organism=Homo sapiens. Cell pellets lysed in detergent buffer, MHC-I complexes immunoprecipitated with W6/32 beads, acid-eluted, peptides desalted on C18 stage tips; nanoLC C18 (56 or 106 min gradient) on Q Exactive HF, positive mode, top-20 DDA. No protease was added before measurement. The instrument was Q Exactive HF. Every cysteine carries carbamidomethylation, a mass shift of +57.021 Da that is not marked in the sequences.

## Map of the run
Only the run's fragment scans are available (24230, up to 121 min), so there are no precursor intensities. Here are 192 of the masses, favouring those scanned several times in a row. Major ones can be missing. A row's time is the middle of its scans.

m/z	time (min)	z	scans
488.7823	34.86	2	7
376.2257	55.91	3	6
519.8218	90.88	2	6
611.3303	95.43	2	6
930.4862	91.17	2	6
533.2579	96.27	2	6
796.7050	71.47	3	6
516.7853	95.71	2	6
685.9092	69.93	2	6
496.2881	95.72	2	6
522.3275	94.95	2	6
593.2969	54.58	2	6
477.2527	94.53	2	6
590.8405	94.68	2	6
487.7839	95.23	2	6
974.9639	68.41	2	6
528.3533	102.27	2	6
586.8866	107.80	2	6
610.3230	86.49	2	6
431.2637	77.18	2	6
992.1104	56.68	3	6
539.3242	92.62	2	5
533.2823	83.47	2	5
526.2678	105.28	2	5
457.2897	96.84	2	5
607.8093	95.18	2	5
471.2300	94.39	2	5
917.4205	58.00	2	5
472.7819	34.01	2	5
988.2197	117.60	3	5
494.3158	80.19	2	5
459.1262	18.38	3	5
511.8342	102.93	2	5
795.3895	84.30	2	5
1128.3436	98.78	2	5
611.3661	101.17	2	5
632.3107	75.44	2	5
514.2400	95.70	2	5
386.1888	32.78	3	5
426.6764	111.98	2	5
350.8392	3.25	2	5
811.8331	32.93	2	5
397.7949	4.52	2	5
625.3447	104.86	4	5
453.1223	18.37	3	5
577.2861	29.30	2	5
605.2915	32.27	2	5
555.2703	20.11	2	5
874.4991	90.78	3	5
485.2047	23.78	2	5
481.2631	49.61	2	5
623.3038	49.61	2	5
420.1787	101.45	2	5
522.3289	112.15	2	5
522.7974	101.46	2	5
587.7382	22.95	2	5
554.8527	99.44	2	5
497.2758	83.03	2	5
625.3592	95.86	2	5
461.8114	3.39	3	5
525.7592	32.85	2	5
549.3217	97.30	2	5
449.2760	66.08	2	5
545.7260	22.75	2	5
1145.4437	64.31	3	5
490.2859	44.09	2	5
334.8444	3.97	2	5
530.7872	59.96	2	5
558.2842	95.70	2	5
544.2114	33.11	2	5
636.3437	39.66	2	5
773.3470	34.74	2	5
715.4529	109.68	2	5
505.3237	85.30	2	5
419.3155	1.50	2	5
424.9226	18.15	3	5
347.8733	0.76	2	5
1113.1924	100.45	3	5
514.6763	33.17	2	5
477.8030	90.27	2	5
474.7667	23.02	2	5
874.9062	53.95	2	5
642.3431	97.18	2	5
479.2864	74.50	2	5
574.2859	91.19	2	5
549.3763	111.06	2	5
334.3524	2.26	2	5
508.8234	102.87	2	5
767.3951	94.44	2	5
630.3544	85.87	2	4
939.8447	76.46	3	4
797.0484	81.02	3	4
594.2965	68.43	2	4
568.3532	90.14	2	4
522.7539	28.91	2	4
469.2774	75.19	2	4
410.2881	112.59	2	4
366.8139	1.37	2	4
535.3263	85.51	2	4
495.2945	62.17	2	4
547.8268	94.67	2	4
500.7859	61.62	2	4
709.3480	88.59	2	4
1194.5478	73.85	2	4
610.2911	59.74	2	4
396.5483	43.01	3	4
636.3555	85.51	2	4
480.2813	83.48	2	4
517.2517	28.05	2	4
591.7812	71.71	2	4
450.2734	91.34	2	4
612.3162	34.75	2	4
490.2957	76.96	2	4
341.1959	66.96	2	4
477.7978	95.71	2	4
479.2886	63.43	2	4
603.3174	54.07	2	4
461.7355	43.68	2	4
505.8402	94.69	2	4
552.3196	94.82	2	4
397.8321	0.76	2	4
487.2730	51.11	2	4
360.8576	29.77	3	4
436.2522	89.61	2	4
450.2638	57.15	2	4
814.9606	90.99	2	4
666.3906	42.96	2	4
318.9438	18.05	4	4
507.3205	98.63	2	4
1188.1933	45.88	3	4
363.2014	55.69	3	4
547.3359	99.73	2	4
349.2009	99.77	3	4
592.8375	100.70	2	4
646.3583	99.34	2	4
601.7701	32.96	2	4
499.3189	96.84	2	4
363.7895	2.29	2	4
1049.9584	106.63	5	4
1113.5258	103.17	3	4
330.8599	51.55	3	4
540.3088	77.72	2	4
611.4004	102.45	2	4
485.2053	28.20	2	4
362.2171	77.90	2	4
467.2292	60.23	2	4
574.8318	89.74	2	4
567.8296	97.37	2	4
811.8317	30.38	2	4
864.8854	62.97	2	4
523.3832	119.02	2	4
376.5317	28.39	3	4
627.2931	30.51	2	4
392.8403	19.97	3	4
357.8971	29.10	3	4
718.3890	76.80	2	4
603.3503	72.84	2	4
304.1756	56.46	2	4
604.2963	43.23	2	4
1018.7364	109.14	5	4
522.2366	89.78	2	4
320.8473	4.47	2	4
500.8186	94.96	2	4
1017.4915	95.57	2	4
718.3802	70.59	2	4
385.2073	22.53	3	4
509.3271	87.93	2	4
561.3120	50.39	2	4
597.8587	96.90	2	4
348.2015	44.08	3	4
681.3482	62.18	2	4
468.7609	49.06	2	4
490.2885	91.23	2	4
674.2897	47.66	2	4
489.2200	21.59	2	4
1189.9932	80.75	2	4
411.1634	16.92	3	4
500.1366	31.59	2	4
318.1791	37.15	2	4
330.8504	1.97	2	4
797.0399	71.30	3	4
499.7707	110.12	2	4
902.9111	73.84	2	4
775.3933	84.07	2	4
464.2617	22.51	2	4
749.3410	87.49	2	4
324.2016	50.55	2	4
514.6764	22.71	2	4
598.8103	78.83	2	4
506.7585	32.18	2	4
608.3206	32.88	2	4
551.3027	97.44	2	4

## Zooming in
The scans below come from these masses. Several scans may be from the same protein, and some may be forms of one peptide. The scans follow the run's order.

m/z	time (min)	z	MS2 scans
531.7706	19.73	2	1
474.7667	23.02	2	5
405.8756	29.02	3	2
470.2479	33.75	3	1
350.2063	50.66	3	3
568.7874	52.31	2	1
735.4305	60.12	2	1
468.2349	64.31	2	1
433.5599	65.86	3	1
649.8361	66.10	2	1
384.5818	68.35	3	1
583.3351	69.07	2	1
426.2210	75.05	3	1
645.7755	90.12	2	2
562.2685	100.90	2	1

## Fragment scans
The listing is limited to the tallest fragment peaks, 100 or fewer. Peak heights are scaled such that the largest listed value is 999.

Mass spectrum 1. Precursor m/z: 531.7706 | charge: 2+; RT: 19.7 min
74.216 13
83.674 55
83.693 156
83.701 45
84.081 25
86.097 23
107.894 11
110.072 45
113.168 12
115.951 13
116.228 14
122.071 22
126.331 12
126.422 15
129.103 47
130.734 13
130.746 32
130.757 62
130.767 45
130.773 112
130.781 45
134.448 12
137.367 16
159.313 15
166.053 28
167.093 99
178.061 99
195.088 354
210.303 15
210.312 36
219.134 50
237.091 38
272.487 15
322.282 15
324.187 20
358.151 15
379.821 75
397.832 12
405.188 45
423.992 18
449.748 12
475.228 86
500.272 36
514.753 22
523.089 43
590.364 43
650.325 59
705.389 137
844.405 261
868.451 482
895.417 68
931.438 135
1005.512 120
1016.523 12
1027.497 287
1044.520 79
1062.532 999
Assigned peaks:
y2 +SL 219.134
y5 +RSK 590.364
y6 +D 705.389
y7 +Y 868.451
y8 +H 1005.512
b2 +GH 195.088
b3 +Y 358.151
b4(2+) +D 237.091
b7 +RSK 844.405
b8 +S 931.438
a2 167.093
parent 1062.532
imm K-NH3 84.081
imm L/I 86.097
imm H 110.072
Call: GHYDRSKSL
Conf.: 99%
Protein: DNA replication licensing factor MCM6 (MCM6, Q14566)

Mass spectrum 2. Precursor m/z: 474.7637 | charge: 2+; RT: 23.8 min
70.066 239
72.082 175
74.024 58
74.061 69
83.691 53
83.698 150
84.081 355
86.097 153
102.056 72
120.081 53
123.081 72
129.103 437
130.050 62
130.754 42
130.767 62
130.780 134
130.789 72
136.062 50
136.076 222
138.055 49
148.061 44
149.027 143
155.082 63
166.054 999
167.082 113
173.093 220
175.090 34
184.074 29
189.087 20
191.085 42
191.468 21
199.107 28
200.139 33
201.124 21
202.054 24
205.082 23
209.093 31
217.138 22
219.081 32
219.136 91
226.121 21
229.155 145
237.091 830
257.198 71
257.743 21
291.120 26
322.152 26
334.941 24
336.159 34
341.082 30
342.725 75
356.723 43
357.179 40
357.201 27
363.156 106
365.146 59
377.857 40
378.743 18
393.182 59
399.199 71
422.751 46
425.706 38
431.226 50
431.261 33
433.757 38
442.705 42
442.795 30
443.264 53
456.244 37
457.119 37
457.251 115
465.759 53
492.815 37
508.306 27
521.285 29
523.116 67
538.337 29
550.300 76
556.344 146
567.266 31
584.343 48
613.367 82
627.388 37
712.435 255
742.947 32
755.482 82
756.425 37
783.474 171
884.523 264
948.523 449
Assigned peaks:
y1 +M[Oxidation] 166.054
y2 +A 237.091
y3 +V 336.159
y4 +G 393.182
b2 +KK 257.198
b4 +AD 443.264
b5 +I 556.344
b6 +G 613.367
b7 +V 712.435
b7(2+) 356.723
b8 +A 783.474
y1-CH4SO 102.056
y2-CH4SO 173.093
y2-H2O 219.081
y8-CH4SO 756.425
b5-H2O 538.337
a8 755.482
parent-H2O(2+) 465.759
parent 948.523
ADIG internal 357.179
imm V 72.082
imm K-NH3 84.081
imm L/I 86.097
Call: KKADIGVAM[Oxidation]
Conf.: 99%
Protein: Sodium/potassium-transporting ATPase subunit alpha-1 (ATP1A1, P05023) (or a close relative)

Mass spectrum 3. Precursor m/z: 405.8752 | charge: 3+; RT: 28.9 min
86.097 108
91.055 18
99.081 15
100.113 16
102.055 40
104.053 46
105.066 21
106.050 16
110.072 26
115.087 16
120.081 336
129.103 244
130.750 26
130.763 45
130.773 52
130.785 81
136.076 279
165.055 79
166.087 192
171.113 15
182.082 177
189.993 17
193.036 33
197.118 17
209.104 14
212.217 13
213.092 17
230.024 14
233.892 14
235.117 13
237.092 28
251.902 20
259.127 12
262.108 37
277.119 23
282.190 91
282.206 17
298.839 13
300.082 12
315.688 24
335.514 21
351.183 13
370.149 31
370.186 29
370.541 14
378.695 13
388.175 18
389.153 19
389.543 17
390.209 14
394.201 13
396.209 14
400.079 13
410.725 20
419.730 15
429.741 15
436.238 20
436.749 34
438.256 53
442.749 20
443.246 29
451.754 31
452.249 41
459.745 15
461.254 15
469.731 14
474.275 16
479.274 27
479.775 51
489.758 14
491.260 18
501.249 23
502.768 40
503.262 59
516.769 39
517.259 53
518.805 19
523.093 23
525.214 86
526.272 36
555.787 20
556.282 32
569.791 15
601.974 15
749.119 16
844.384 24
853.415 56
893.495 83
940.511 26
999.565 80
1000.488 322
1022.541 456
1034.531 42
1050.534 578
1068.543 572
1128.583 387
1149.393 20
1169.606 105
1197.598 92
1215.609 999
Assigned peaks:
y1 +F 166.087
y6 844.384
y7 +R 1000.488
y8 +K 1128.583
b6(2+) 410.725
b7(2+) +T 461.254
b8 +E 1050.534
y2-H2O 277.119
y8-H2O(2+) 555.787
y8-NH3(2+) 556.282
b7-H2O(2+) 452.249
b8-H2O(2+) 516.769
b8-NH3(2+) 517.259
a8 1022.541
parent 1215.609
imm E 102.055
imm F 120.081
imm Y 136.076
Call: SKRYERTEF
Conf.: 99%
Protein: Nesprin-2 (SYNE2, Q8WXH0)

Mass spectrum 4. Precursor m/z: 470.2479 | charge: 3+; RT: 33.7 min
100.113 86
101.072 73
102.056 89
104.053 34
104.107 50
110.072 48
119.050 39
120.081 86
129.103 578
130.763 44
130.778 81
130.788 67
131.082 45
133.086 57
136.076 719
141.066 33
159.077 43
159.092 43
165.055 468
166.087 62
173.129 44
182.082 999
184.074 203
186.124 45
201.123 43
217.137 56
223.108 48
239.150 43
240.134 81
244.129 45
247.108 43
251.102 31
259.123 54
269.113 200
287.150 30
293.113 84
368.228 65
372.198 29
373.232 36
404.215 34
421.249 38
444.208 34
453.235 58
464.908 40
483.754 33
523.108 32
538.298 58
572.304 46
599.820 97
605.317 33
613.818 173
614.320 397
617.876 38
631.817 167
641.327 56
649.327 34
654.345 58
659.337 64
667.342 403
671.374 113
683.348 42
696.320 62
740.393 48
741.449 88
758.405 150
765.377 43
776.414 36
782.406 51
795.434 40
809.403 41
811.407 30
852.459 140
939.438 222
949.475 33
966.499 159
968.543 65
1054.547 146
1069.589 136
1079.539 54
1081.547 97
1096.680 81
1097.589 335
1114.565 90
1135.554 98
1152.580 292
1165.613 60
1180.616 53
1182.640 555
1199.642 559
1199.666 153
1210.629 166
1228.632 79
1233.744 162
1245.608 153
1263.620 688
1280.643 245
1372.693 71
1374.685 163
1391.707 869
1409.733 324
Assigned peaks:
y1 +Y 182.082
y4 +RSI 538.298
y5 +E 667.342
y6 +K 795.434
y7 +G 852.459
y8 +N 966.499
y8(2+) 483.754
y9 +W 1152.580
y10 +Q 1280.643
b9 1114.565
y5-H2O 649.327
y8-NH3 949.475
y9-NH3 1135.554
y10-NH3 1263.620
y10-H2O(2+) 631.817
b2-H2O 239.150
b2-NH3 240.134
b10-NH3 1210.629
imm Q 101.072
imm E 102.056
imm Y 136.076
imm W 159.092
Call: KQWNGKERSIY
Conf.: 99%
Protein: Apoptosis-inducing factor 1, mitochondrial (AIFM1, O95831)

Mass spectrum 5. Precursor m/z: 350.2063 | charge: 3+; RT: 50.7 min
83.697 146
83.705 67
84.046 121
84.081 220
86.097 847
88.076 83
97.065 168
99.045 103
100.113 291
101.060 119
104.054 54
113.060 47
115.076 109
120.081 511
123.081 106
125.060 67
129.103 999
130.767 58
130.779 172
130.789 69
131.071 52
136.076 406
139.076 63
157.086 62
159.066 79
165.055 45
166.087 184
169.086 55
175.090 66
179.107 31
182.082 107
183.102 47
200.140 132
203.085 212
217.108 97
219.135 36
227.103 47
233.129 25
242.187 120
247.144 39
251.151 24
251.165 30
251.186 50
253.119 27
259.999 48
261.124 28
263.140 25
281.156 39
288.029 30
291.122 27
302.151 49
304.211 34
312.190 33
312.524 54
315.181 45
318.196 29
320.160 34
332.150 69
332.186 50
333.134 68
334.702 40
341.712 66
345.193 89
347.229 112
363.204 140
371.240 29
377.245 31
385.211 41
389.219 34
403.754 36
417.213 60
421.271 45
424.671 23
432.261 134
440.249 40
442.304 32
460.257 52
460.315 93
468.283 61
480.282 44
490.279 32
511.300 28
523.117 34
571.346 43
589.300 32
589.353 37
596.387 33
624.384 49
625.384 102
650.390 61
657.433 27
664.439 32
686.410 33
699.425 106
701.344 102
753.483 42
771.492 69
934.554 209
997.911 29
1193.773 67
Assigned peaks:
y2 +SL 219.135
y3 +K 347.229
y4 +I 460.315
y5 +E 589.353
y6 +P 686.410
b2 +AK 200.140
b3 +Y 363.204
b4 +P 460.257
b5 +E 589.300
y4-H2O 442.304
y5-H2O 571.346
y6-H2O(2+) 334.702
y8-H2O(2+) 480.282
b3-H2O 345.193
a4 432.261
KYP internal 389.219
PEIK internal 468.283
imm E-H2O 84.046
imm K-NH3 84.081
imm L/I 86.097
imm Y 136.076
Call: AKYPEIKSL
Conf.: 99%
Protein: Sphingolipid delta(4)-desaturase DES1 (DEGS1, O15121)

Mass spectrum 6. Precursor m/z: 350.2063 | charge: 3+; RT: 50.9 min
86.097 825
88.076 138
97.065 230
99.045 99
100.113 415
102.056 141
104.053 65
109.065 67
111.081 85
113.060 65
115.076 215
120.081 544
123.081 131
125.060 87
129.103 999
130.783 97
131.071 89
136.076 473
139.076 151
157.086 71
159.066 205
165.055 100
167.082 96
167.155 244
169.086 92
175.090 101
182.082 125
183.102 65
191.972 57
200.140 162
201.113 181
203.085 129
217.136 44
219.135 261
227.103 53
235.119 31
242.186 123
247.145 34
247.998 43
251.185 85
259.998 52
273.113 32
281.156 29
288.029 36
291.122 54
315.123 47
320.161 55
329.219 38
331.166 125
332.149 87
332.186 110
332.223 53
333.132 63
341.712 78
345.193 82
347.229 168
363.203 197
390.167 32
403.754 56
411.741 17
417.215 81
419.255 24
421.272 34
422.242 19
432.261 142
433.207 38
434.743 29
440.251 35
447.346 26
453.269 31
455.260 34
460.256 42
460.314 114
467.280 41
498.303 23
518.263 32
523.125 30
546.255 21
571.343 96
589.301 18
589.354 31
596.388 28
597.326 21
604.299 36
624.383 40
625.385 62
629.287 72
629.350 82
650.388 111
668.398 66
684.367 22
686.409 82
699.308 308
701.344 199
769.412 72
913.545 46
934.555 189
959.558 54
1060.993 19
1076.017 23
Same precursor as scan 5 and at about the same time. Shared peaks include that scan's b3, b4, b5, y2, y3, y4, y5 and y6.
Assigned peaks:
y2 +SL 219.135
y3 +K 347.229
y4 +I 460.314
y5 +E 589.354
y6 +P 686.409
b2 +AK 200.140
b3 +Y 363.203
b4 +P 460.256
b5 +E 589.301
y3-H2O 329.219
y5-H2O 571.343
y6-H2O 668.398
y8-H2O 959.558
b3-H2O 345.193
b6-H2O 684.367
a4 432.261
YPE internal 390.167
KYPE internal 518.263
imm L/I 86.097
imm E 102.056
imm Y 136.076
Call: AKYPEIKSL
Conf.: 99%
Protein: Sphingolipid delta(4)-desaturase DES1 (DEGS1, O15121)

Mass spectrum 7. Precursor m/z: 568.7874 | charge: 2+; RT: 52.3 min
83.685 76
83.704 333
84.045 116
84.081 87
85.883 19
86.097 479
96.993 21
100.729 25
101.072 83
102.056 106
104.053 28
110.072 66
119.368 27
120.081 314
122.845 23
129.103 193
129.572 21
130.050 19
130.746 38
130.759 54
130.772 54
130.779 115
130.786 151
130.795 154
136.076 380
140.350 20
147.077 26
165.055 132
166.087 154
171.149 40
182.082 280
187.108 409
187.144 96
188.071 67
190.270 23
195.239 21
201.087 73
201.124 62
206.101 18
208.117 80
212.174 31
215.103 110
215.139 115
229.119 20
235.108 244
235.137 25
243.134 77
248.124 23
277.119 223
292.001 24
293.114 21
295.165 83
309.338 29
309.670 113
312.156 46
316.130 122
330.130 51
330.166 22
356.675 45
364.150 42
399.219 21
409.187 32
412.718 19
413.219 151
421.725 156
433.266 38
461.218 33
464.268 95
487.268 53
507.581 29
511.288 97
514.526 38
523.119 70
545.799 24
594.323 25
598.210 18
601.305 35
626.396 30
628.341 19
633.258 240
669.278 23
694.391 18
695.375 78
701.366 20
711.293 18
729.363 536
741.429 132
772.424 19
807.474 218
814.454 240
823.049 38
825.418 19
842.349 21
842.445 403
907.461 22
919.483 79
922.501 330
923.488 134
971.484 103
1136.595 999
Assigned peaks:
y1 +F 166.087
y7 907.461
b5 601.305
b6 +Q 729.363
b7 +L 842.445
b7(2+) 421.725
b8 +E 971.484
y2-H2O 277.119
b6-NH3(2+) 356.675
b7-NH3 825.418
b7-H2O(2+) 412.718
b7-NH3(2+) 413.219
a6 701.366
a7 814.454
imm E-H2O 84.045
imm L/I 86.097
imm Q 101.072
imm E 102.056
imm F 120.081
Call: TQRSQQLEF
Conf.: 98%
Protein: Nesprin-2 (SYNE2, Q8WXH0)

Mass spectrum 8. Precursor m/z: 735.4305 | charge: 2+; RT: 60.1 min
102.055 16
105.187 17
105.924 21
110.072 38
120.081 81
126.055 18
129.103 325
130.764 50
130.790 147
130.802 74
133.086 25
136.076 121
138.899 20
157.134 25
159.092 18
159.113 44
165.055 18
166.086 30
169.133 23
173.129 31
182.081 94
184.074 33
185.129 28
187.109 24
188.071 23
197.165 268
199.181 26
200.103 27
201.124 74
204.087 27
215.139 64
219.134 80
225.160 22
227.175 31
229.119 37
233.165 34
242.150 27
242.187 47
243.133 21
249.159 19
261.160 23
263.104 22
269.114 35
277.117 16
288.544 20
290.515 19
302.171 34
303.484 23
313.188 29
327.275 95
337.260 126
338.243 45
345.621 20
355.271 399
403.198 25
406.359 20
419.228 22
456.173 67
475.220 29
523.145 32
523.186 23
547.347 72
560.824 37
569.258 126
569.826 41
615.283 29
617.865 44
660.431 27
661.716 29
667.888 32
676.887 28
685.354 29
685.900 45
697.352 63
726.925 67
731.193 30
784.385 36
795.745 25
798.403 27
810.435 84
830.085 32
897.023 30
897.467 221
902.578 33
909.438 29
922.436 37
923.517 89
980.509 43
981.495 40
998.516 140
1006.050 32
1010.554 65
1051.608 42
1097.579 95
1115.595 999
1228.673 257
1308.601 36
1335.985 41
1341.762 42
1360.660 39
Assigned peaks:
y2 +TV 219.134
y5 +KSL 547.347
y6 +I 660.431
y10 1115.595
y11 +I 1228.673
y12 +I 1341.762
b2 +KI 242.187
b3 +I 355.271
b7 810.435
b8 +I 923.517
b9 +K 1051.608
b10(2+) +S 569.826
b12(2+) +LT 676.887
y2-H2O 201.124
y10-H2O 1097.579
b2-NH3 225.160
b3-H2O 337.260
b3-NH3 338.243
b10-H2O(2+) 560.824
b12-H2O(2+) 667.888
a3 327.275
parent-NH3(2+) 726.925
II-CO internal 199.181
LT internal 215.139
II internal 227.175
DI internal 229.119
SLT internal 302.171
PEND internal 456.173
PENDI internal 569.258
PENDIK internal 697.352
imm E 102.055
Call: KIIPENDIKSLTV
Conf.: 98%
Protein: Nucleosome-remodeling factor subunit BPTF (BPTF, Q12830)

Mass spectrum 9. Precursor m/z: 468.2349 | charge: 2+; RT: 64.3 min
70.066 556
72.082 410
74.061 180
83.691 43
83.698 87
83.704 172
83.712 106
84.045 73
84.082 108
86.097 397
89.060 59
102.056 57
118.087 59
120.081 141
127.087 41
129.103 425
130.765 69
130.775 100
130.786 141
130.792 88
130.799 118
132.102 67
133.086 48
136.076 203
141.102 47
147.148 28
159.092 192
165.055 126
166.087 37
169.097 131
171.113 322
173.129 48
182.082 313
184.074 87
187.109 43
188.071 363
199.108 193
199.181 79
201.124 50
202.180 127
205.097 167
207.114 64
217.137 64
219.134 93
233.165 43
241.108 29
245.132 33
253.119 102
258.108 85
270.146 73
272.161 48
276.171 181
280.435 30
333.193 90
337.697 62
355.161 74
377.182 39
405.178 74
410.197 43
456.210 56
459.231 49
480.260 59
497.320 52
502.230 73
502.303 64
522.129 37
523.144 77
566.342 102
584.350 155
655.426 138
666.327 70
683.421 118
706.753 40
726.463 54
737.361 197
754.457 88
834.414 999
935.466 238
Assigned peaks:
y1 +W 205.097
y2 +K 333.193
y3 +F 480.260
y5 +GE 666.327
y6 +A 737.361
y7 +P 834.414
b2 +TP 199.108
b3 +A 270.146
b5 +GE 456.210
a1 74.061
a2 171.113
parent-H2O(2+) 459.231
parent 935.466
AGE internal 258.108
PAGE internal 355.161
AGEF internal 405.178
PAGEF internal 502.230
imm P 70.066
imm E-H2O 84.045
imm K-NH3 84.082
imm E 102.056
imm F 120.081
imm W 159.092
Call: TPAGEFKW
Conf.: 99%
Protein: Nucleosome-remodeling factor subunit BPTF (BPTF, Q12830)

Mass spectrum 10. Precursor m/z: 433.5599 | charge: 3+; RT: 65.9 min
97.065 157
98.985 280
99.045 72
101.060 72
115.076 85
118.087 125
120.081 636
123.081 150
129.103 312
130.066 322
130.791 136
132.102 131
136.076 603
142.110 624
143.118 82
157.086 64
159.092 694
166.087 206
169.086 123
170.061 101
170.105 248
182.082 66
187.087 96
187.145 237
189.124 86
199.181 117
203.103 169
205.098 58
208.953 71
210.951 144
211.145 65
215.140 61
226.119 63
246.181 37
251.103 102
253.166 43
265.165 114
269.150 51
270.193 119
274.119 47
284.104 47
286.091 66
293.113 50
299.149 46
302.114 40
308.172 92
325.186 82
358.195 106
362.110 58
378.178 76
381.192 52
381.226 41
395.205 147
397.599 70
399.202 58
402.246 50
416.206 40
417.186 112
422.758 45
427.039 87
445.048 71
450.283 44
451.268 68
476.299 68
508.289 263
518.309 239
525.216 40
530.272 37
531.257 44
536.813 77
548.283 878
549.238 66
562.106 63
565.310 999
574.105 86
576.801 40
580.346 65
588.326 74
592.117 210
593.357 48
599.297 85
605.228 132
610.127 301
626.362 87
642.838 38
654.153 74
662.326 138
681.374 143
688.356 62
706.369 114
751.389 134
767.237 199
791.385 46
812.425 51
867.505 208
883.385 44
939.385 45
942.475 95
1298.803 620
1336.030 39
Assigned peaks:
y1 +Y 182.082
y3 +RG 395.205
y4 +L 508.289
y5 +G 565.310
y6 +W 751.389
b2 +RL 270.193
b4 +YD 548.283
b6 +WG 791.385
y3-NH3 378.178
b2-NH3 253.166
b4-H2O 530.272
b4-NH3 531.257
imm Y 136.076
imm W 159.092
Call: RLYDWGLRGY
Conf.: 99%
Protein: MICOS complex subunit MIC26 (APOO, Q9BUR5)

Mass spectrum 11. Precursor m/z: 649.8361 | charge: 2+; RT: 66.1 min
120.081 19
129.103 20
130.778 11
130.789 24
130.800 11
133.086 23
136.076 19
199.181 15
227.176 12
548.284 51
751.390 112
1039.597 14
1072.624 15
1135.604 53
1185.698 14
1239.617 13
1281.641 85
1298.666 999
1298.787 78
Assigned peaks:
y6 751.390
b4 548.284
parent 1298.666
imm Y 136.076
Call: RLYDWGLRGY
Conf.: 60%
Protein: MICOS complex subunit MIC26 (APOO, Q9BUR5), if the peptide is right

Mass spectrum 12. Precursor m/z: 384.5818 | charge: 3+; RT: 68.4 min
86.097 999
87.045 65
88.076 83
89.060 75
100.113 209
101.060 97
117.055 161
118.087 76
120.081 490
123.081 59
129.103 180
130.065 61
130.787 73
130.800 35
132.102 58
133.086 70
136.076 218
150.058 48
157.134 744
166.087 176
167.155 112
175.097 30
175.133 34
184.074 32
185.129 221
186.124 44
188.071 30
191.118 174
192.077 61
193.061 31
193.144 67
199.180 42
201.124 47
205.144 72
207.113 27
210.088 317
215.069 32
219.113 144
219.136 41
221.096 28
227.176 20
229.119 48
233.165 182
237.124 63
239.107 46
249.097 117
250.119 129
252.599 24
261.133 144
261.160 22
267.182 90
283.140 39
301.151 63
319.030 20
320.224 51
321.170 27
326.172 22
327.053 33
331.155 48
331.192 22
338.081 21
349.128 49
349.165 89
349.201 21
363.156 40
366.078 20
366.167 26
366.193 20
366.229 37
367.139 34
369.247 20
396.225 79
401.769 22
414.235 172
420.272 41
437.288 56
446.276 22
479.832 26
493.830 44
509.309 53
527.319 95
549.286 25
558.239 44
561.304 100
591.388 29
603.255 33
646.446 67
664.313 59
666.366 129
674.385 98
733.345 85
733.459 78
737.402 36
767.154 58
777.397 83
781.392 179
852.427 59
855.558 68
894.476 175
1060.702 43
Assigned peaks:
y1 +F 166.087
y5 591.388
b6(2+) 401.769
b7(2+) +A 437.288
b8(2+) +L 493.830
y2-H2O 261.160
b7-H2O 855.558
a3 420.272
imm L/I 86.097
imm F 120.081
imm Y 136.076
Call: RKYLLKALF
Conf.: 95%
Protein: Ribonuclease SLFN12 (SLFN12, Q8IYM2)

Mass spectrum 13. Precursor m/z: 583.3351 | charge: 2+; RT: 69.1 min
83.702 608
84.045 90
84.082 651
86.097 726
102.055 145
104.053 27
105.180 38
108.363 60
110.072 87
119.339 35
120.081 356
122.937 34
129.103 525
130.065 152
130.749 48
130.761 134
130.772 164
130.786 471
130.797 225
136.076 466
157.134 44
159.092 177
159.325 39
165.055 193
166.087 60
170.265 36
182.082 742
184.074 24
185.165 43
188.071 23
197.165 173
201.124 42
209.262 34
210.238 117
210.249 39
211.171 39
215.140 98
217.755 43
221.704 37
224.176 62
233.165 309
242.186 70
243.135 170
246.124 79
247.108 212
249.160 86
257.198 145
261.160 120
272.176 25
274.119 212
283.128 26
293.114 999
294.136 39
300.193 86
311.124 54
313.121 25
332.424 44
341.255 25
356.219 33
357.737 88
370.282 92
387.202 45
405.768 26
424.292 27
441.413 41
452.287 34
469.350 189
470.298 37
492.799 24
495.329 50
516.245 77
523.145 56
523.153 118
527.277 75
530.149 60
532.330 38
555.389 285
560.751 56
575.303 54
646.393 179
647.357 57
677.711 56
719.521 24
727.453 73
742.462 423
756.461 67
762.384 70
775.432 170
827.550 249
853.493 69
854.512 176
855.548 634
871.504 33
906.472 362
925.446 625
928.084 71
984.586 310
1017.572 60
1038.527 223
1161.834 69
Assigned peaks:
y1 +Y 182.082
y2 +E 311.124
b2 +KK 257.198
b3 +I 370.282
b4 +V 469.350
b6 +SW 742.462
b7 +L 855.548
b8 +E 984.586
b8(2+) 492.799
y2-H2O 293.114
a7 827.550
IVS internal 300.193
KIV internal 341.255
SWL internal 387.202
SWLE internal 516.245
imm E-H2O 84.045
imm K-NH3 84.082
imm L/I 86.097
imm E 102.055
imm Y 136.076
imm W 159.092
Call: KKIVSWLEY
Conf.: 99%
Protein: Peptidyl-prolyl cis-trans isomerase FKBP4 (FKBP4, Q02790)

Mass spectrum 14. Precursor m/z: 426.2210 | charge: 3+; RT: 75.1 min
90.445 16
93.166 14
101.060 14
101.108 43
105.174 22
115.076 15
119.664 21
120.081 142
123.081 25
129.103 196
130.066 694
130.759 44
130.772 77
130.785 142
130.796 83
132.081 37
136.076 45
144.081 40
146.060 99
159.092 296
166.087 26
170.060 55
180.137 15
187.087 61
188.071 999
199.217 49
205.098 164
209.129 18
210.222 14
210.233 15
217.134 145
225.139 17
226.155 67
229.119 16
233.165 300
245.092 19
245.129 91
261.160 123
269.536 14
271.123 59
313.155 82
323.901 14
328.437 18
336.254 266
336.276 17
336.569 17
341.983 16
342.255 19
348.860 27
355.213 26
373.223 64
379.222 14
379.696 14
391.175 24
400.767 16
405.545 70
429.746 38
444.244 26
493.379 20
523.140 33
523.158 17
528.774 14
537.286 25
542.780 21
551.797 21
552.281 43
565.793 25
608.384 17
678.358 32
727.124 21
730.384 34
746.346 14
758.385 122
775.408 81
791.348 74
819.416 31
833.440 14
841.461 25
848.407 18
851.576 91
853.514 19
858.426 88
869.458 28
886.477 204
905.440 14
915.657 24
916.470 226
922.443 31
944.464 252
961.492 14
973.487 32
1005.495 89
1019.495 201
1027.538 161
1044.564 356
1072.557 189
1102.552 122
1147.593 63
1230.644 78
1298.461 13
Assigned peaks:
y1 +W 205.098
y2 +W 391.175
y5 +DRE 791.348
b2 +KP 226.155
b3 +F 373.223
b6(2+) +IDR 379.222
b7 +E 886.477
b8 +W 1072.557
y1-H2O 187.087
b2-NH3 209.129
b3-H2O 355.213
b7-NH3 869.458
a1 101.108
a8 1044.564
imm F 120.081
imm W 159.092
Call: KPFIDREWW
Conf.: 90%
Protein: Helicase-like transcription factor (HLTF, Q14527)

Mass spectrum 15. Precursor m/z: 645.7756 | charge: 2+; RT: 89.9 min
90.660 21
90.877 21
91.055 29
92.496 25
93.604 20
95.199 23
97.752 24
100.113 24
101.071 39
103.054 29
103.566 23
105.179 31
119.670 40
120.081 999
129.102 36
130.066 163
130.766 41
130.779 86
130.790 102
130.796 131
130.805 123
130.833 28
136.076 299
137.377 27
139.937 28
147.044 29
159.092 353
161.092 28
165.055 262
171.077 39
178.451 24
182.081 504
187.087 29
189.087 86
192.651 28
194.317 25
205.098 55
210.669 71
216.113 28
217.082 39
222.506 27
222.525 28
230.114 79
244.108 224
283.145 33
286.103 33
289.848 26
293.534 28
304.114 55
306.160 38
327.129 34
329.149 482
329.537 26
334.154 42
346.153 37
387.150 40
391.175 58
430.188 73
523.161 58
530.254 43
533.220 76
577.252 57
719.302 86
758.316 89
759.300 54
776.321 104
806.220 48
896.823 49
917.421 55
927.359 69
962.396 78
Assigned peaks:
y1 +Y 182.081
y2 +F 329.149
b2 +TS 189.087
b3 +D 304.114
b5 +TQ 533.220
b6 +W 719.302
b7 +G 776.321
b8 +W 962.396
b2-H2O 171.077
b3-H2O 286.103
b4-H2O 387.150
b7-NH3 759.300
a2 161.092
WG-CO internal 216.113
DT internal 217.082
TQ internal 230.114
WG internal 244.108
WF-CO internal 306.160
WF internal 334.154
GWF internal 391.175
WGW internal 430.188
WGWF internal 577.252
imm Q 101.071
imm F 120.081
imm Y 136.076
imm W 159.092
Call: TSDTQWGWFY
Conf.: 99%
Protein: Protein mono-ADP-ribosyltransferase PARP11 (PARP11, Q9NR21)

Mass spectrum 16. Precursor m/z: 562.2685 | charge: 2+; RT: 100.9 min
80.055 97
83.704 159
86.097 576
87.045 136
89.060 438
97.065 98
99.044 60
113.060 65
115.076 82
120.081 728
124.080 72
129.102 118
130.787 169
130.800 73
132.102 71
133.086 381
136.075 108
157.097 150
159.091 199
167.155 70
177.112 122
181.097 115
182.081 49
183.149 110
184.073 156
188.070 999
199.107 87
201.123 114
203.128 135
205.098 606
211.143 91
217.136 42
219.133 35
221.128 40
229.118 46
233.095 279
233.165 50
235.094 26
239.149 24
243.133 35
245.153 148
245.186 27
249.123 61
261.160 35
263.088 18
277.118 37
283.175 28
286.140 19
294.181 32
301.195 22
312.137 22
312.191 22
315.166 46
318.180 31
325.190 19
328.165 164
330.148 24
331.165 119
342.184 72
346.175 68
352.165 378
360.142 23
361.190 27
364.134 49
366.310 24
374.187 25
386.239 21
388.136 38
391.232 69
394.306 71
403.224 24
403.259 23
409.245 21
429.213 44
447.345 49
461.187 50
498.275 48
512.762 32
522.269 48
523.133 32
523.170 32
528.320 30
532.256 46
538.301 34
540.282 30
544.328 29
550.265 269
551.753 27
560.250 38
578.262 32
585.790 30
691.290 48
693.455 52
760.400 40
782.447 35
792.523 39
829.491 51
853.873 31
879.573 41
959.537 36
Assigned peaks:
y1 +W 205.098
y2 +F 352.165
y4 +PT 550.265
y6 +PL 760.400
b2 +TM 233.095
b3 +M 364.134
b4 +P 461.187
y4-H2O 532.256
LPT-H2O internal 294.181
LPT internal 312.191
PTF-H2O internal 328.165
MPL internal 342.184
PTF internal 346.175
MMP internal 360.142
PLPT internal 409.245
imm L/I 86.097
imm F 120.081
imm W 159.091
Call: TMMPLPTFW
Conf.: 99%
Protein: Sodium- and chloride-dependent taurine transporter (SLC6A6, P31641)

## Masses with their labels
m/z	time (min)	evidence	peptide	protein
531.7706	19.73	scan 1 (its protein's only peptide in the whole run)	GHYDRSKSL	MCM6 (rests on one peptide)
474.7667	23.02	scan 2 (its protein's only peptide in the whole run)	KKADIGVAM[Oxidation]	ATP1A1 (or a close relative) (rests on one peptide)
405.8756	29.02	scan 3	SKRYERTEF	SYNE2
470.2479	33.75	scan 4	KQWNGKERSIY	AIFM1
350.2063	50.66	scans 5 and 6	AKYPEIKSL	DEGS1
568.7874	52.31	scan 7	TQRSQQLEF	SYNE2
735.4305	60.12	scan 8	KIIPENDIKSLTV	BPTF
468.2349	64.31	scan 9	TPAGEFKW	BPTF
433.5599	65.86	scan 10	RLYDWGLRGY	APOO
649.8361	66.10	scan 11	RLYDWGLRGY (uncertain)	APOO, if the peptide is right
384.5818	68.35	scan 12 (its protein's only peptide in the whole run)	RKYLLKALF	SLFN12 (rests on one peptide)
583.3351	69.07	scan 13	KKIVSWLEY	FKBP4
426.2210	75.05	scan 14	KPFIDREWW	HLTF
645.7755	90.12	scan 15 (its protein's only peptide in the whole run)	TSDTQWGWFY	PARP11 (rests on one peptide)
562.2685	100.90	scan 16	TMMPLPTFW	SLC6A6

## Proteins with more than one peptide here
- Scans 3 and 7: 2 peptides of Nesprin-2 (SYNE2, Q8WXH0). These scans cover residues 2823-2831 and 5132-5140 of its 6885 residues.
- Scans 8 and 9: 2 peptides of Nucleosome-remodeling factor subunit BPTF (BPTF, Q12830). These scans cover residues 884-891 and 1571-1583 of its 3046 residues.